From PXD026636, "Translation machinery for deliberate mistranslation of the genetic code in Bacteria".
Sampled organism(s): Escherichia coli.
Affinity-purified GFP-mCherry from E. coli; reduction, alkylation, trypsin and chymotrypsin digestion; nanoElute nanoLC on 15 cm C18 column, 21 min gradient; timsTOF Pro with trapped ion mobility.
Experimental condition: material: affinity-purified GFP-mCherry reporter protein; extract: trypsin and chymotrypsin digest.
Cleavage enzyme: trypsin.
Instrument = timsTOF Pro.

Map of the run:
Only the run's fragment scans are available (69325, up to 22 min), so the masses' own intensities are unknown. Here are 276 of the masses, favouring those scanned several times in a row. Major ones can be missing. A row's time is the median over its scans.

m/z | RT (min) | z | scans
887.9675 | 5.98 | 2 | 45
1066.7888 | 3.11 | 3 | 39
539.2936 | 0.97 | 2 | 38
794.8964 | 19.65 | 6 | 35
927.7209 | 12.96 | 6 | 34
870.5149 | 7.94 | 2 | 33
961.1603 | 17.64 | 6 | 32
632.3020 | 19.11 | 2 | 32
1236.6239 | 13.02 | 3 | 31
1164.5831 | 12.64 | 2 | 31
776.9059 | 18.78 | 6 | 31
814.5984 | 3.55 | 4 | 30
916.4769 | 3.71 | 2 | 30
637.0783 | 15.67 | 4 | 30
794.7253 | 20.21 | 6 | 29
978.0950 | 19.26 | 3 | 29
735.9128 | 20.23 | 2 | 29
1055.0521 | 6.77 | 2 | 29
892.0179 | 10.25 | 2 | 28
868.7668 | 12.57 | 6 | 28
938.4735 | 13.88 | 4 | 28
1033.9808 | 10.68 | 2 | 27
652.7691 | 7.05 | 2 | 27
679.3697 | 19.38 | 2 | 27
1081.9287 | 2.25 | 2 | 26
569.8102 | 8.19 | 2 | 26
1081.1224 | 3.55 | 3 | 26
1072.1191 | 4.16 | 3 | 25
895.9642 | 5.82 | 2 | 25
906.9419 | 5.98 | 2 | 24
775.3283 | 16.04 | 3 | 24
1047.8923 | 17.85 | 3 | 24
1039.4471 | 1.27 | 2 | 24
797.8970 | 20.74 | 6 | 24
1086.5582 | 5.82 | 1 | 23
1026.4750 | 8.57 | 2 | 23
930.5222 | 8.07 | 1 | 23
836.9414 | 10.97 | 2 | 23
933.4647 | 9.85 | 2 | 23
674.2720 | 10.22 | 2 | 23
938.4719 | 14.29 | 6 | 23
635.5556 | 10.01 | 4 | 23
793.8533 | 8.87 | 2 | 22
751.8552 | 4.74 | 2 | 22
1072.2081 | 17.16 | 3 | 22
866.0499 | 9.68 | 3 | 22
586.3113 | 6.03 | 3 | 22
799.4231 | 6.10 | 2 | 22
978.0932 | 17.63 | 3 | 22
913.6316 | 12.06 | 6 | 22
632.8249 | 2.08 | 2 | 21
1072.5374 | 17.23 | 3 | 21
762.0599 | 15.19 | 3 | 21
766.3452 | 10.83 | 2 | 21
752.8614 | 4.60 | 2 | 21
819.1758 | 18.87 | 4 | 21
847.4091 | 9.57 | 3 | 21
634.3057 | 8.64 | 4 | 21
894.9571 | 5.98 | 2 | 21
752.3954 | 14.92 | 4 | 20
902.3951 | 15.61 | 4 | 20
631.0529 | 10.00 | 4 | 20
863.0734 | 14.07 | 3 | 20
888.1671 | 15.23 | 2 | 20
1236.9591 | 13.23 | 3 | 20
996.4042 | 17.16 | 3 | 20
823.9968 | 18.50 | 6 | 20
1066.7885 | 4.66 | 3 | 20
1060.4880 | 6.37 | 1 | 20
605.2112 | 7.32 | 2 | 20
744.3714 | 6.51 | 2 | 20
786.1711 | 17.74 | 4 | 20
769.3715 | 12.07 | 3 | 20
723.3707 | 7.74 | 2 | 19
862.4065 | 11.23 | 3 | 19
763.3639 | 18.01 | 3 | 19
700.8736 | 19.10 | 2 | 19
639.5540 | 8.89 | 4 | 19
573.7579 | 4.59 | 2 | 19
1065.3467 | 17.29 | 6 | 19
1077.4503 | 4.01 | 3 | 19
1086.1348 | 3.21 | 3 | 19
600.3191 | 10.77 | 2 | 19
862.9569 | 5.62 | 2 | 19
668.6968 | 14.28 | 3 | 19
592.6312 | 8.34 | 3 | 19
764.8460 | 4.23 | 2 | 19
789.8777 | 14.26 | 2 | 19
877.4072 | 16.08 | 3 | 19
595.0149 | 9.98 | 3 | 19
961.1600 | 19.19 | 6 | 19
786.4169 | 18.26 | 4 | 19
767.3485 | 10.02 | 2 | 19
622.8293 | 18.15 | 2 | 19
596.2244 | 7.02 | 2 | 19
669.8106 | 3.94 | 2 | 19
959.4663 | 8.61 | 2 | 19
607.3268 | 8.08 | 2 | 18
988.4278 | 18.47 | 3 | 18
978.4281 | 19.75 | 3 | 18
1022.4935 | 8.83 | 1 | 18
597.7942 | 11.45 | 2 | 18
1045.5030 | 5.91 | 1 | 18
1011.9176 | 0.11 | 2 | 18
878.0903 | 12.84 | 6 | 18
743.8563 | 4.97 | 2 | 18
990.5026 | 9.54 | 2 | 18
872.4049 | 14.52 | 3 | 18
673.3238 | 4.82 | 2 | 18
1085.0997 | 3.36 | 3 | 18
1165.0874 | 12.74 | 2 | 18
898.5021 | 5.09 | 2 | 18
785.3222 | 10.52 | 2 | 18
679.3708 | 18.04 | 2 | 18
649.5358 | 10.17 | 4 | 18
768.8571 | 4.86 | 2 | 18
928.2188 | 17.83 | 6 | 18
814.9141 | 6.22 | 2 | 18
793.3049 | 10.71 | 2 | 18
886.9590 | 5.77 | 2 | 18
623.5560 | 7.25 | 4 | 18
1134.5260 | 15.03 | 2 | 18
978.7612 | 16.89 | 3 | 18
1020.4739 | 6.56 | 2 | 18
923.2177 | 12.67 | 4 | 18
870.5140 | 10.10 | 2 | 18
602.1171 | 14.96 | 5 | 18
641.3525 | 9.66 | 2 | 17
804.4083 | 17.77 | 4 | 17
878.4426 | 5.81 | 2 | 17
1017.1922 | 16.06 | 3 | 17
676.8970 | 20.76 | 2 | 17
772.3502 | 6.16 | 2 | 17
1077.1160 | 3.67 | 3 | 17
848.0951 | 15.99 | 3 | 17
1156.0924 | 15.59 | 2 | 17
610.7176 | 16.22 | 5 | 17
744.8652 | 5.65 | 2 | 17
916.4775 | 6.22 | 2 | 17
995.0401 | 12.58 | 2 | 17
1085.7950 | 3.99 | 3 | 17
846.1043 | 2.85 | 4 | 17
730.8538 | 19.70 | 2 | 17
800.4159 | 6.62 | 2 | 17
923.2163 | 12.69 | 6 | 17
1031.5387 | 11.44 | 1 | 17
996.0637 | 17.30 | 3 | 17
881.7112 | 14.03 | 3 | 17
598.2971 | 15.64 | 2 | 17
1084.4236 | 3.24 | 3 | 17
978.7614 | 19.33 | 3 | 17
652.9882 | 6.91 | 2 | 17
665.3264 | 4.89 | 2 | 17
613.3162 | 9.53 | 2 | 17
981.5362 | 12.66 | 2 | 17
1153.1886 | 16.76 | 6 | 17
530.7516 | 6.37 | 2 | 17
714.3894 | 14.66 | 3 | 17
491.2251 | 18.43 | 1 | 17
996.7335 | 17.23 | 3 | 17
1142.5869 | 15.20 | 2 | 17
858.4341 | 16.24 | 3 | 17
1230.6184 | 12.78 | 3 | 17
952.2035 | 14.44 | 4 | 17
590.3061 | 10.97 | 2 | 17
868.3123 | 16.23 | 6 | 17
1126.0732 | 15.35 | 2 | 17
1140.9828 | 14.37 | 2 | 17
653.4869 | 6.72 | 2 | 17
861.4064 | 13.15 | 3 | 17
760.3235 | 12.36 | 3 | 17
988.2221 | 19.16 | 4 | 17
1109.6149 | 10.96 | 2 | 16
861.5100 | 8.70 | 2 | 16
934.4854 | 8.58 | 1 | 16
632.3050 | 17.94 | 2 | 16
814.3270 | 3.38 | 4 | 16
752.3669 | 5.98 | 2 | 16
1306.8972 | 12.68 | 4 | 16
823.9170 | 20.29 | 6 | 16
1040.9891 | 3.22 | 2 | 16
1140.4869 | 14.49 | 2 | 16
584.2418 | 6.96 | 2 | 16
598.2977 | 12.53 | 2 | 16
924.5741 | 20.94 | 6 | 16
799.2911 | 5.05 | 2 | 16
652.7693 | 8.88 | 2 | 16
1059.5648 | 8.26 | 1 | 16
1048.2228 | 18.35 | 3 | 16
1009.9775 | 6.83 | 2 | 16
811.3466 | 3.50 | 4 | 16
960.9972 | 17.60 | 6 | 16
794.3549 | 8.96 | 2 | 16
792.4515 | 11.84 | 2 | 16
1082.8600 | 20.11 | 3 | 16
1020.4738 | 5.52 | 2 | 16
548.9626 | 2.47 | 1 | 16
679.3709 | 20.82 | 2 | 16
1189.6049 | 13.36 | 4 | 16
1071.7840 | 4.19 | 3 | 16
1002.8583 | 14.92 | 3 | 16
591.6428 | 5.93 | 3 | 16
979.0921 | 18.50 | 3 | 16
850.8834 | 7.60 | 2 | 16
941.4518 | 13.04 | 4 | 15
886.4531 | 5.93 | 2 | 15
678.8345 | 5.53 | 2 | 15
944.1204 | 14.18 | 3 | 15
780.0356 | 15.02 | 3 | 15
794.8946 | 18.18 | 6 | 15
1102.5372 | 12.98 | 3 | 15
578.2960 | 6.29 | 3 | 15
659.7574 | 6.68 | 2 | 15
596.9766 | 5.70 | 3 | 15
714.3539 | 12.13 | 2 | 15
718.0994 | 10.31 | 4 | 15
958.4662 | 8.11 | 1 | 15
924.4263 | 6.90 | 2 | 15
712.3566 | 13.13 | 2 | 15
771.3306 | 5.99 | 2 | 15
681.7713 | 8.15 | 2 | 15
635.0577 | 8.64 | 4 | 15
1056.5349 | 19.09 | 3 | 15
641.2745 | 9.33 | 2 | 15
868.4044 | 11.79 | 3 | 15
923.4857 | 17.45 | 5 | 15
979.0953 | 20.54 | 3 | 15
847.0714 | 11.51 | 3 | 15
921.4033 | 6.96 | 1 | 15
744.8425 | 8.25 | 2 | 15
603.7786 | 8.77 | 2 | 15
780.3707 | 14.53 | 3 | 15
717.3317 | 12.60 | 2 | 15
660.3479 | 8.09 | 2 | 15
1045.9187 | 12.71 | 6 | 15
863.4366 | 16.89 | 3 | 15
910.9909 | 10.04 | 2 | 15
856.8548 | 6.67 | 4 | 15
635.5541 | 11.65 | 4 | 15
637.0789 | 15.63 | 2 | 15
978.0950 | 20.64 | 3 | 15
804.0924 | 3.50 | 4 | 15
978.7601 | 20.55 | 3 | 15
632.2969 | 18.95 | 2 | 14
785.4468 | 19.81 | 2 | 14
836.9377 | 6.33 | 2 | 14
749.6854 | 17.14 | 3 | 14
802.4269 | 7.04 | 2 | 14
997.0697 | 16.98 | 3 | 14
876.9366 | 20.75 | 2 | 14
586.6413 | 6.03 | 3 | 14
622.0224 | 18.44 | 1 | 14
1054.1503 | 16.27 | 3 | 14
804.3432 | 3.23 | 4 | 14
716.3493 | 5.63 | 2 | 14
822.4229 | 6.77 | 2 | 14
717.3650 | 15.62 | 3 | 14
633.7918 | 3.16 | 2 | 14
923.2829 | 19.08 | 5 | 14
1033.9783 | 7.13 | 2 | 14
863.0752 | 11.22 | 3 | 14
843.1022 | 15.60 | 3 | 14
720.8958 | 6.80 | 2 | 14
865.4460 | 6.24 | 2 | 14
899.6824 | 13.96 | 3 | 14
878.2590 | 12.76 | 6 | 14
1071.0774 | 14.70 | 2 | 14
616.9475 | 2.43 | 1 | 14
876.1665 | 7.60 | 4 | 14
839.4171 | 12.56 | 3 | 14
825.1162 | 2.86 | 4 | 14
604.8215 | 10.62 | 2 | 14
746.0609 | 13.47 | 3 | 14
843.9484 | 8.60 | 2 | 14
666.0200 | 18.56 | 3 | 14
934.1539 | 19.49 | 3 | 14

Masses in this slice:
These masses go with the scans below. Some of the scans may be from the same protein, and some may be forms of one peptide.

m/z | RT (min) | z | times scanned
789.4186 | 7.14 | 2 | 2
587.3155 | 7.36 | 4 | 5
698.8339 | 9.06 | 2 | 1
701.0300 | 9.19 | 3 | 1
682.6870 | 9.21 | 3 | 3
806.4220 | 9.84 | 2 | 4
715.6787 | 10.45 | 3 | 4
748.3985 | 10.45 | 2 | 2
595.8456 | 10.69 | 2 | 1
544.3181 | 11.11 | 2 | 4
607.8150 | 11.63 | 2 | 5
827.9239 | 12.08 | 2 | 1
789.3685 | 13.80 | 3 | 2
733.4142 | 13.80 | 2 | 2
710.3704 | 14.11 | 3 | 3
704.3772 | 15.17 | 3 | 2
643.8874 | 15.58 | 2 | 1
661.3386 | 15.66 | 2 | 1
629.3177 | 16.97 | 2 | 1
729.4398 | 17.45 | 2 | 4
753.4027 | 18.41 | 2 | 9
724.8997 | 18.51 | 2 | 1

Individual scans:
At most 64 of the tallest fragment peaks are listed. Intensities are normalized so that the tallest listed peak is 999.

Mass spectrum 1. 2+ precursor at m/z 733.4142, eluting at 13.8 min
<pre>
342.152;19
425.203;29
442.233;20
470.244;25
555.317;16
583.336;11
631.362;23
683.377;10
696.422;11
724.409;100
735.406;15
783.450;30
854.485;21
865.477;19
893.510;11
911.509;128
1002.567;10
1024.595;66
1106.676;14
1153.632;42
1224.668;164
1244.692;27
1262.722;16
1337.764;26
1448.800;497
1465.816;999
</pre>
Call: QIAEIGASLIKHW
Assignment confidence: 99%
Marked peaks: 342.15 y2 | 425.20 b4-17 | 442.23 b4 | 470.24 y3 | 555.32 b5 | 583.34 y4 | 631.36 b12(2+) | 683.38 b7 | 696.42 y5 | 724.41 precursor-18(2+) | 783.45 y6 | 854.49 y7 | 865.48 b9-18 | 893.51 y8-18 | 911.51 y8 | 1024.60 y9 | 1106.68 b11-18 | 1153.63 y10 | 1224.67 y11 | 1244.69 b12-17 | 1337.76 y12 | 1465.82 precursor

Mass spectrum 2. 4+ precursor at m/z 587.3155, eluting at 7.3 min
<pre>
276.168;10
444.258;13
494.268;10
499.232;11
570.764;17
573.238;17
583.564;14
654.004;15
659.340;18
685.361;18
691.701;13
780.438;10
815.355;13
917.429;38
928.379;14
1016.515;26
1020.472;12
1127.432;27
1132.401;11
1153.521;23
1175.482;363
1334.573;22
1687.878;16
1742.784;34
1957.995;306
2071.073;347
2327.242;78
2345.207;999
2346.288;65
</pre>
Call: no peptide assigned

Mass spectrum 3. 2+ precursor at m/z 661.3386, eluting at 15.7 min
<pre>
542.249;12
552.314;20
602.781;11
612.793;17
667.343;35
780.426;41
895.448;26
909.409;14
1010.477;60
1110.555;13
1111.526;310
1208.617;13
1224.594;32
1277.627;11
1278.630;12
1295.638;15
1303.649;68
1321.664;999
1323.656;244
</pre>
Call: PITDDLDIYTR
Assignment confidence: 99%
Marked peaks: 542.25 b5 | 552.31 y4 | 667.34 y5 | 780.43 y6 | 895.45 y7 | 1010.48 y8 | 1111.53 y9 | 1224.59 y10 | 1321.66 precursor

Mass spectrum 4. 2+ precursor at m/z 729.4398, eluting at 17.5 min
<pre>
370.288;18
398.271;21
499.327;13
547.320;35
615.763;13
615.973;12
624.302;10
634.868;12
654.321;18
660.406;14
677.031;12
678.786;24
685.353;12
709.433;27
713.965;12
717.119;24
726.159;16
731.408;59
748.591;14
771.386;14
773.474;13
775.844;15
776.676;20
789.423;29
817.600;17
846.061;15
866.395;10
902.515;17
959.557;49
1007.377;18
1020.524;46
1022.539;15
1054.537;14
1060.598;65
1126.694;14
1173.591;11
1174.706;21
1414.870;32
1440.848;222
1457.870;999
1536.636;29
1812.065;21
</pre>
Call: K(+43.01)LLTGELLTLASR
Assignment confidence: 35%
Lower-ranked matches: another sequence or form, 65%
Marked peaks: 370.29 a3 | 398.27 b3 | 499.33 b4 | 547.32 y5 | 660.41 y6 | 773.47 y7 | 902.52 y8 | 959.56 y9 | 1060.60 y10 | 1457.87 precursor

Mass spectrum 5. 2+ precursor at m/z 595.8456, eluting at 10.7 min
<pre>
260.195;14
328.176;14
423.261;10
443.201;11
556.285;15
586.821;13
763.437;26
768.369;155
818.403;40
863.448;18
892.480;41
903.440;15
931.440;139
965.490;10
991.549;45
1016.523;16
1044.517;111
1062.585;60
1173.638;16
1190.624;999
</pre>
Call: KAVEFQDILK
Assignment confidence: 90%
Marked peaks: 260.20 y2 | 763.44 y6 | 818.40 b7 | 892.48 y7 | 991.55 y8 | 1062.59 y9

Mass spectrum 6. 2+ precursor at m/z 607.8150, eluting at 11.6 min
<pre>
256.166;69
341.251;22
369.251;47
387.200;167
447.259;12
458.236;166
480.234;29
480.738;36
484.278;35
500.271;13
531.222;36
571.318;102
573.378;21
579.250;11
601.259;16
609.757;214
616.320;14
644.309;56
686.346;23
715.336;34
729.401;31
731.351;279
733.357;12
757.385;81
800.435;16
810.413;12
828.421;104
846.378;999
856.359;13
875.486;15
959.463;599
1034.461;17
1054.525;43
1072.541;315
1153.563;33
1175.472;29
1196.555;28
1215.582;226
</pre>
Call: AALIDC(+57.02)LAPDR
Assignment confidence: 99%
Marked peaks: 256.17 b3 | 369.25 b4 | 387.20 y3 | 458.24 y4 | 480.23 y8(2+) | 484.28 b5 | 571.32 y5 | 644.31 b6 | 729.40 a7 | 731.35 y6 | 757.39 b7 | 800.44 a8 | 810.41 b8-18 | 828.42 b8 | 846.38 y7 | 959.46 y8 | 1054.53 y9-18 | 1072.54 y9

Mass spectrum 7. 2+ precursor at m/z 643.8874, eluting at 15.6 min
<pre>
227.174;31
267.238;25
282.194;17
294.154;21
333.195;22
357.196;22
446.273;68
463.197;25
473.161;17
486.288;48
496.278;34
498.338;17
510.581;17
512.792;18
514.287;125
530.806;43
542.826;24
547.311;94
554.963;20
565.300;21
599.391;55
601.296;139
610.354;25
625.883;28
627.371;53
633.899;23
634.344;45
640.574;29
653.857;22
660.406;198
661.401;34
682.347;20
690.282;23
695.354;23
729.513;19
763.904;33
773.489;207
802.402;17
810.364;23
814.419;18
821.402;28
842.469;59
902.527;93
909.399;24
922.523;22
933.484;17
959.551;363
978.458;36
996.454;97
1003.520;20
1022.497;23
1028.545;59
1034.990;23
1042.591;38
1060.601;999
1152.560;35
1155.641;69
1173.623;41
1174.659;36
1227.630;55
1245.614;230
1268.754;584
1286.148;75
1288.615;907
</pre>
Call: LLTGELLTLASR
Assignment confidence: 99%
Marked peaks: 227.17 b2 | 446.27 y4 | 496.28 b5-18 | 514.29 b5 | 530.81 y10(2+) | 547.31 y5 | 627.37 b6 | 660.41 y6 | 773.49 y7 | 902.53 y8 | 959.55 y9 | 1042.59 y10-18 | 1060.60 y10

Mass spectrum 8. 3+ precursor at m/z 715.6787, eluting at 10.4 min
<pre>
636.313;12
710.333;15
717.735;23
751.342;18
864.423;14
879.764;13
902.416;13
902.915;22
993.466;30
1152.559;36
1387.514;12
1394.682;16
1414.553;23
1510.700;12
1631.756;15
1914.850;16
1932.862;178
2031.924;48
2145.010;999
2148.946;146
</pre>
Call: LVEGDHNIDC(+57.02)KIDGFGPMK
Assignment confidence: 90%
Marked peaks: 636.31 y6 | 751.34 y7 | 864.42 y8 | 902.42 y16(2+) | 902.92 y16(2+) M+1 | 993.47 b9 | 1152.56 y10 | 1394.68 b12 | 1631.76 y14 | 1914.85 y17-18 | 1932.86 y17 | 2031.92 y18 | 2145.01 precursor

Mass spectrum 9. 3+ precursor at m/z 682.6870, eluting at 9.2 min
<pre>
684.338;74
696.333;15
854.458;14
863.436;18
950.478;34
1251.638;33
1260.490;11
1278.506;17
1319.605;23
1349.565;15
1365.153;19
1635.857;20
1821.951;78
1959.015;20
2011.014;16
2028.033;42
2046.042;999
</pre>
Call: SHDALTAVTSLSVDKTSGEK
Assignment confidence: 90%
Marked peaks: 696.33 b7 | 863.44 y8 | 950.48 y9 | 1251.64 y12 | 1635.86 y16 | 1821.95 y18 | 1959.02 y19 | 2046.04 precursor

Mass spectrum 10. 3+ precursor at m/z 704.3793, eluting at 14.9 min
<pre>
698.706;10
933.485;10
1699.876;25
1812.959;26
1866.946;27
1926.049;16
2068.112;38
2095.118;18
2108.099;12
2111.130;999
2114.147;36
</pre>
Call: (+43.01)-AALIDC(+57.02)LAPDRRVEIEVK
Assignment confidence: 35%
Lower-ranked matches: another sequence or form, 65%
Marked peaks: 698.71 precursor-17(3+) | 933.49 b16(2+) | 1699.88 y14 | 1812.96 y15 | 1926.05 y16 | 2111.13 precursor

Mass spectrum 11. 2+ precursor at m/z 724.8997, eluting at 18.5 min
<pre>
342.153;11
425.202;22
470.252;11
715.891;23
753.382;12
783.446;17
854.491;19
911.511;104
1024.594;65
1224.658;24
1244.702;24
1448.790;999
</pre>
Compared with scan 1, this peptide measures about 17.03 Da lighter. The peaks in common include that scan's y2, y3, y6, y7, y8, y9 and y11. Shifted by that mass: scan 1's b4 to 425.20.
Call: (-17.03)-QIAEIGASLIKHW
Assignment confidence: 99%
Marked peaks: 342.15 y2 | 425.20 b4 | 470.25 y3 | 715.89 precursor-18(2+) | 753.38 b8 | 783.45 y6 | 854.49 y7 | 911.51 y8 | 1024.59 y9 | 1224.66 y11 | 1244.70 b12 | 1448.79 precursor

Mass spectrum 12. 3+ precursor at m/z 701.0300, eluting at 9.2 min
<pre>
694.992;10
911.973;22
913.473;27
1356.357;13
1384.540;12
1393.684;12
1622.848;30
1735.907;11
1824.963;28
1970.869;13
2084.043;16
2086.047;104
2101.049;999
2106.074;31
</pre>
Call: FMSLFDKHNKLDHEIAR
Assignment confidence: 60%
Lower-ranked matches: another sequence or form, 40%
Marked peaks: 911.97 y15(2+) | 1622.85 y13 | 1735.91 y14

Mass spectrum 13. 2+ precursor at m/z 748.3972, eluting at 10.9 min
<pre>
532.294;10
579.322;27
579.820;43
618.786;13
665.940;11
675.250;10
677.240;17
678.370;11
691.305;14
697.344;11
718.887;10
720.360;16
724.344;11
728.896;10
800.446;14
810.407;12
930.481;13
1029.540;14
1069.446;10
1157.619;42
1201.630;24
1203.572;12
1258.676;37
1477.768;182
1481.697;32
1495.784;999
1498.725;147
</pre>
Call: HTVEVMIPEAEIK
Assignment confidence: 90%
Marked peaks: 697.34 b6 | 810.41 b7 | 930.48 y8 | 1495.78 precursor

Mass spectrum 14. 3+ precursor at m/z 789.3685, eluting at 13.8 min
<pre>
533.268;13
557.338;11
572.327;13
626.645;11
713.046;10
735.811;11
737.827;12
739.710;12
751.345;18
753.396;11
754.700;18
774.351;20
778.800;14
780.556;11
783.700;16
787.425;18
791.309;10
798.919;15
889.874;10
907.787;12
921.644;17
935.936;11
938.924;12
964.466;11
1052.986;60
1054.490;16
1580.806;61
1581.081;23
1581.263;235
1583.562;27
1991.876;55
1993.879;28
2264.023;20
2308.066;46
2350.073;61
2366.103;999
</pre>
Call: NFLDYC(+57.02)REGFYNNTIFHR
Assignment confidence: 90%
Marked peaks: 572.33 y4 | 751.35 y17(3+) | 783.70 precursor-17(3+) | 787.43 y6 | 938.92 y14(2+) | 1052.99 y16(2+) | 1991.88 y15

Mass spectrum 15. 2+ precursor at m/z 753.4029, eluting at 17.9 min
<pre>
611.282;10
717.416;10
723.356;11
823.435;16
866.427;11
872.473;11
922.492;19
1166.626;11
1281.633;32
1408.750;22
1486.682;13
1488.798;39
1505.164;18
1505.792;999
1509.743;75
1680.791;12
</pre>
Call: PKDGSVVVLGYTDR
Assignment confidence: 90%
Marked peaks: 611.28 y5 | 823.44 y7 | 922.49 y8 | 1408.75 y13 | 1505.79 precursor

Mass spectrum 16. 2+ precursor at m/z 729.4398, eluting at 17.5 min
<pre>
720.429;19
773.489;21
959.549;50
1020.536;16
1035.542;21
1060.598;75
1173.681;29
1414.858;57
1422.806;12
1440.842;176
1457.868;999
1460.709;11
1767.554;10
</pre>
Call: K(+43.01)LLTGELLTLASR
Assignment confidence: 20%
Lower-ranked matches: (+43.01)-KLLTGELLTLASR, 15%; another sequence or form, 65%
The peaks do not settle the modification site.
Marked peaks, assuming the first: 720.43 precursor-18(2+) | 773.49 y7 | 959.55 y9 | 1060.60 y10 | 1173.68 y11 | 1457.87 precursor

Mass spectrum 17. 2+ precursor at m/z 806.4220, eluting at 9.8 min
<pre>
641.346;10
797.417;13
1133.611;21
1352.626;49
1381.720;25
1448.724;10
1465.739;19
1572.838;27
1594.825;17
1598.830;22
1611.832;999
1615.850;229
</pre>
Call: MVTFHTNHGDIVIK
Assignment confidence: 90%
Marked peaks: 797.42 precursor-18(2+) | 1133.61 y10 | 1352.63 b12 | 1381.72 y12 | 1448.72 b13-17 | 1465.74 b13 | 1611.83 precursor

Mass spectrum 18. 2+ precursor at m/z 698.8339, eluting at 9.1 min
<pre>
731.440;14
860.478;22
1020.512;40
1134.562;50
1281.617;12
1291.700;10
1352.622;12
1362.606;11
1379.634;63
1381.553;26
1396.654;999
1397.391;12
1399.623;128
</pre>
Call: DFNC(+57.02)EDIISRK
Assignment confidence: 90%
Marked peaks: 731.44 y6 | 860.48 y7 | 1020.51 y8 | 1134.56 y9 | 1281.62 y10 | 1396.65 precursor

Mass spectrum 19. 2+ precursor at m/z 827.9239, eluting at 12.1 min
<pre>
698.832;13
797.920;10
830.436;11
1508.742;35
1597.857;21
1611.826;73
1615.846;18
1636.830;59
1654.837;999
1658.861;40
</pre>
Call: unknown

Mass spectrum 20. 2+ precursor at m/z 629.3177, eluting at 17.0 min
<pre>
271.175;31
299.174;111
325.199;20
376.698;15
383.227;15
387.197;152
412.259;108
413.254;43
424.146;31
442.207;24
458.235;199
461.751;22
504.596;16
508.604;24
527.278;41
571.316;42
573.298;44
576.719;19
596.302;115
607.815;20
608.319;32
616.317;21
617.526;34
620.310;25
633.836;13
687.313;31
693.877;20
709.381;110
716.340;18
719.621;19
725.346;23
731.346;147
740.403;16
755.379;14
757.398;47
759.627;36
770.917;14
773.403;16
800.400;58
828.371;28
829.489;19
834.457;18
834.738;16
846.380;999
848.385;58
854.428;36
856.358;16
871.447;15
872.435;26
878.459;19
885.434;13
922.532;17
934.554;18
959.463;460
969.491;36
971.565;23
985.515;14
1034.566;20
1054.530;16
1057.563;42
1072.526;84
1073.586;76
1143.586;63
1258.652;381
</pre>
Relative to scan 6, the neutral mass is about 43.01 Da heavier. The peaks in common include that scan's y3, y4, y5, y6, y7, y8 and y9. Shifted by that mass: scan 6's b3 to 299.17, b4 to 412.26, b5 to 527.28, b6 to 687.31, b7 to 800.40.
Call: (+43.01)-AALIDC(+57.02)LAPDR
Assignment confidence: 85%
Lower-ranked matches: another sequence or form, 15%
Marked peaks: 271.18 a3 | 299.17 b3 | 387.20 y3 | 412.26 b4 | 458.24 y4 | 527.28 b5 | 571.32 y5 | 620.31 precursor-18(2+) | 687.31 b6 | 731.35 y6 | 800.40 b7 | 828.37 y7-18 | 846.38 y7 | 871.45 b8 | 959.46 y8 | 1054.53 y9-18 | 1072.53 y9 | 1143.59 y10

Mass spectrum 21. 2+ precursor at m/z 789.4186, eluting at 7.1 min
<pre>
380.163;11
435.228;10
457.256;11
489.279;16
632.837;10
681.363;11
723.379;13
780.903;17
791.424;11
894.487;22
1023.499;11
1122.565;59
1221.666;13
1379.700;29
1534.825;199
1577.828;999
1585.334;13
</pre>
Call: VVDAAVEK(+43.01)AYKGER
Assignment confidence: 35%
Lower-ranked matches: another sequence or form, 65%
Marked peaks: 489.28 y4 | 632.84 y11(2+) | 723.38 y6 | 780.90 precursor-17(2+) | 894.49 y7 | 1379.70 y12 | 1577.83 precursor

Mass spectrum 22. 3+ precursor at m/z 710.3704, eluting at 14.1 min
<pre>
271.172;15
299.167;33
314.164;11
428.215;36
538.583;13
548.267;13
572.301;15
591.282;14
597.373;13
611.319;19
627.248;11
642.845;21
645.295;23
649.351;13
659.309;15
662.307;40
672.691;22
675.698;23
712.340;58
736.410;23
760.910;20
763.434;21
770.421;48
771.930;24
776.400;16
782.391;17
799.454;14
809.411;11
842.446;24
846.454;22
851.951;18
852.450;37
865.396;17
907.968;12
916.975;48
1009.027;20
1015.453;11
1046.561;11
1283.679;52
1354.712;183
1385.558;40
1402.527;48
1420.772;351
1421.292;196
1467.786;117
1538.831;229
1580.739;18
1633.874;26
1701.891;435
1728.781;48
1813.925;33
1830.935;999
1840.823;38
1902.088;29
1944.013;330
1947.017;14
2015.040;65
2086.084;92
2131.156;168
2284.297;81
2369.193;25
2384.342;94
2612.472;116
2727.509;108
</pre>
Call: (+43.01)-AAIEYAIANDRDSVTLVHK
Assignment confidence: 75%
Lower-ranked matches: another sequence or form, 25%
Marked peaks: 271.17 a3 | 299.17 b3 | 428.22 b4 | 591.28 b5 | 597.37 y5 | 662.31 b6 | 760.91 y14-18(2+) | 842.45 y15-18(2+) | 1283.68 y11 | 1354.71 y12 | 1467.79 y13 | 1538.83 y14 | 1701.89 y15 | 1813.93 y16-17 | 1830.94 y16 | 1944.01 y17 | 2015.04 y18

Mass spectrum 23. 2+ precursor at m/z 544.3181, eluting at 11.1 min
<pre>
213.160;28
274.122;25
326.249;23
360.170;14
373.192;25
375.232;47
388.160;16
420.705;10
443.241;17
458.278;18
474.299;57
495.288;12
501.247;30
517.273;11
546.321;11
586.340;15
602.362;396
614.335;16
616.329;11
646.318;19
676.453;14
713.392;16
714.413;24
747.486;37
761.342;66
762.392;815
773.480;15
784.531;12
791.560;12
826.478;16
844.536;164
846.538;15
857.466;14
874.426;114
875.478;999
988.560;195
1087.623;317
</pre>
Call: VLLC(+57.02)GAVLSR
Assignment confidence: 99%
Marked peaks: 213.16 b2 | 274.12 internal LC(+57.02) | 326.25 b3 | 373.19 y7-17(2+) | 375.23 y3 | 474.30 y4 | 586.34 a6 | 602.36 y6 | 614.34 b6 | 713.39 b7 | 762.39 y7 | 826.48 b8 | 857.47 y8-18 | 875.48 y8 | 988.56 y9 | 1087.62 precursor

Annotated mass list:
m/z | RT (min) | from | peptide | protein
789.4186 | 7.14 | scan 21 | VVDAAVEK(+43.01)AYKGER (only a guess) | icd, if the peptide is right
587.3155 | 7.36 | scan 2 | unlabelled | -
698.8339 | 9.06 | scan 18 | DFNC(+57.02)EDIISRK | fabF
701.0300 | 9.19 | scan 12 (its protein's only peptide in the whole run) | FMSLFDKHNKLDHEIAR (uncertain) | ydcH, if the peptide is right (rests on one peptide)
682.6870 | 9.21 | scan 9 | SHDALTAVTSLSVDKTSGEK | rpmF
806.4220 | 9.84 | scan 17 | MVTFHTNHGDIVIK | ppiB
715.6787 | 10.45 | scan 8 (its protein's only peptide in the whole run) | LVEGDHNIDC(+57.02)KIDGFGPMK | yjdM (rests on one peptide)
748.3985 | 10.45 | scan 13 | HTVEVMIPEAEIK | hpt
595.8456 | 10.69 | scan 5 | KAVEFQDILK | aspA
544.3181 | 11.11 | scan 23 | VLLC(+57.02)GAVLSR | blaTEM-1
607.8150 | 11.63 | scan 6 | AALIDC(+57.02)LAPDR | ompA
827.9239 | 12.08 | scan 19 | unlabelled | -
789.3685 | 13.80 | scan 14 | NFLDYC(+57.02)REGFYNNTIFHR | ppiB
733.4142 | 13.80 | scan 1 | QIAEIGASLIKHW | blaTEM-1
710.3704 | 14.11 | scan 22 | (+43.01)-AAIEYAIANDRDSVTLVHK (uncertain) | icd, if the peptide is right
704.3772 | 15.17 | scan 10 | (+43.01)-AALIDC(+57.02)LAPDRRVEIEVK (only a guess) | ompA, if the peptide is right
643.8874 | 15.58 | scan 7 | LLTGELLTLASR | blaTEM-1
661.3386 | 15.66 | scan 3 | PITDDLDIYTR | ompA
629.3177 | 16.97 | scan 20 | (+43.01)-AALIDC(+57.02)LAPDR | ompA
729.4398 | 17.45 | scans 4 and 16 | K(+43.01)LLTGELLTLASR (only a guess) | blaTEM-1, if the peptide is right
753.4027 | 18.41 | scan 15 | PKDGSVVVLGYTDR | ompA
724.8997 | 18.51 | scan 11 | (-17.03)-QIAEIGASLIKHW | blaTEM-1

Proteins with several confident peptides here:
- Scans 1, 7, 11 and 23: 3 peptides of Beta-lactamase (blaTEM-1, Q4AE67). These scans cover residues 72-81, 191-202 and 274-286 of its 286 residues. Scans 4 and 16 may belong here too.
- Scans 3, 6, 15 and 20: 3 peptides of Outer membrane protein A (ompA, P0A911). These scans cover residues 107-117, 250-263 and 318-328 of its 346 residues. Scan 10 may belong here too.
- Scans 14 and 17: 2 peptides of Peptidyl-prolyl cis-trans isomerase B (ppiB, P23869). These scans cover residues 1-14 and 26-43 of its 164 residues.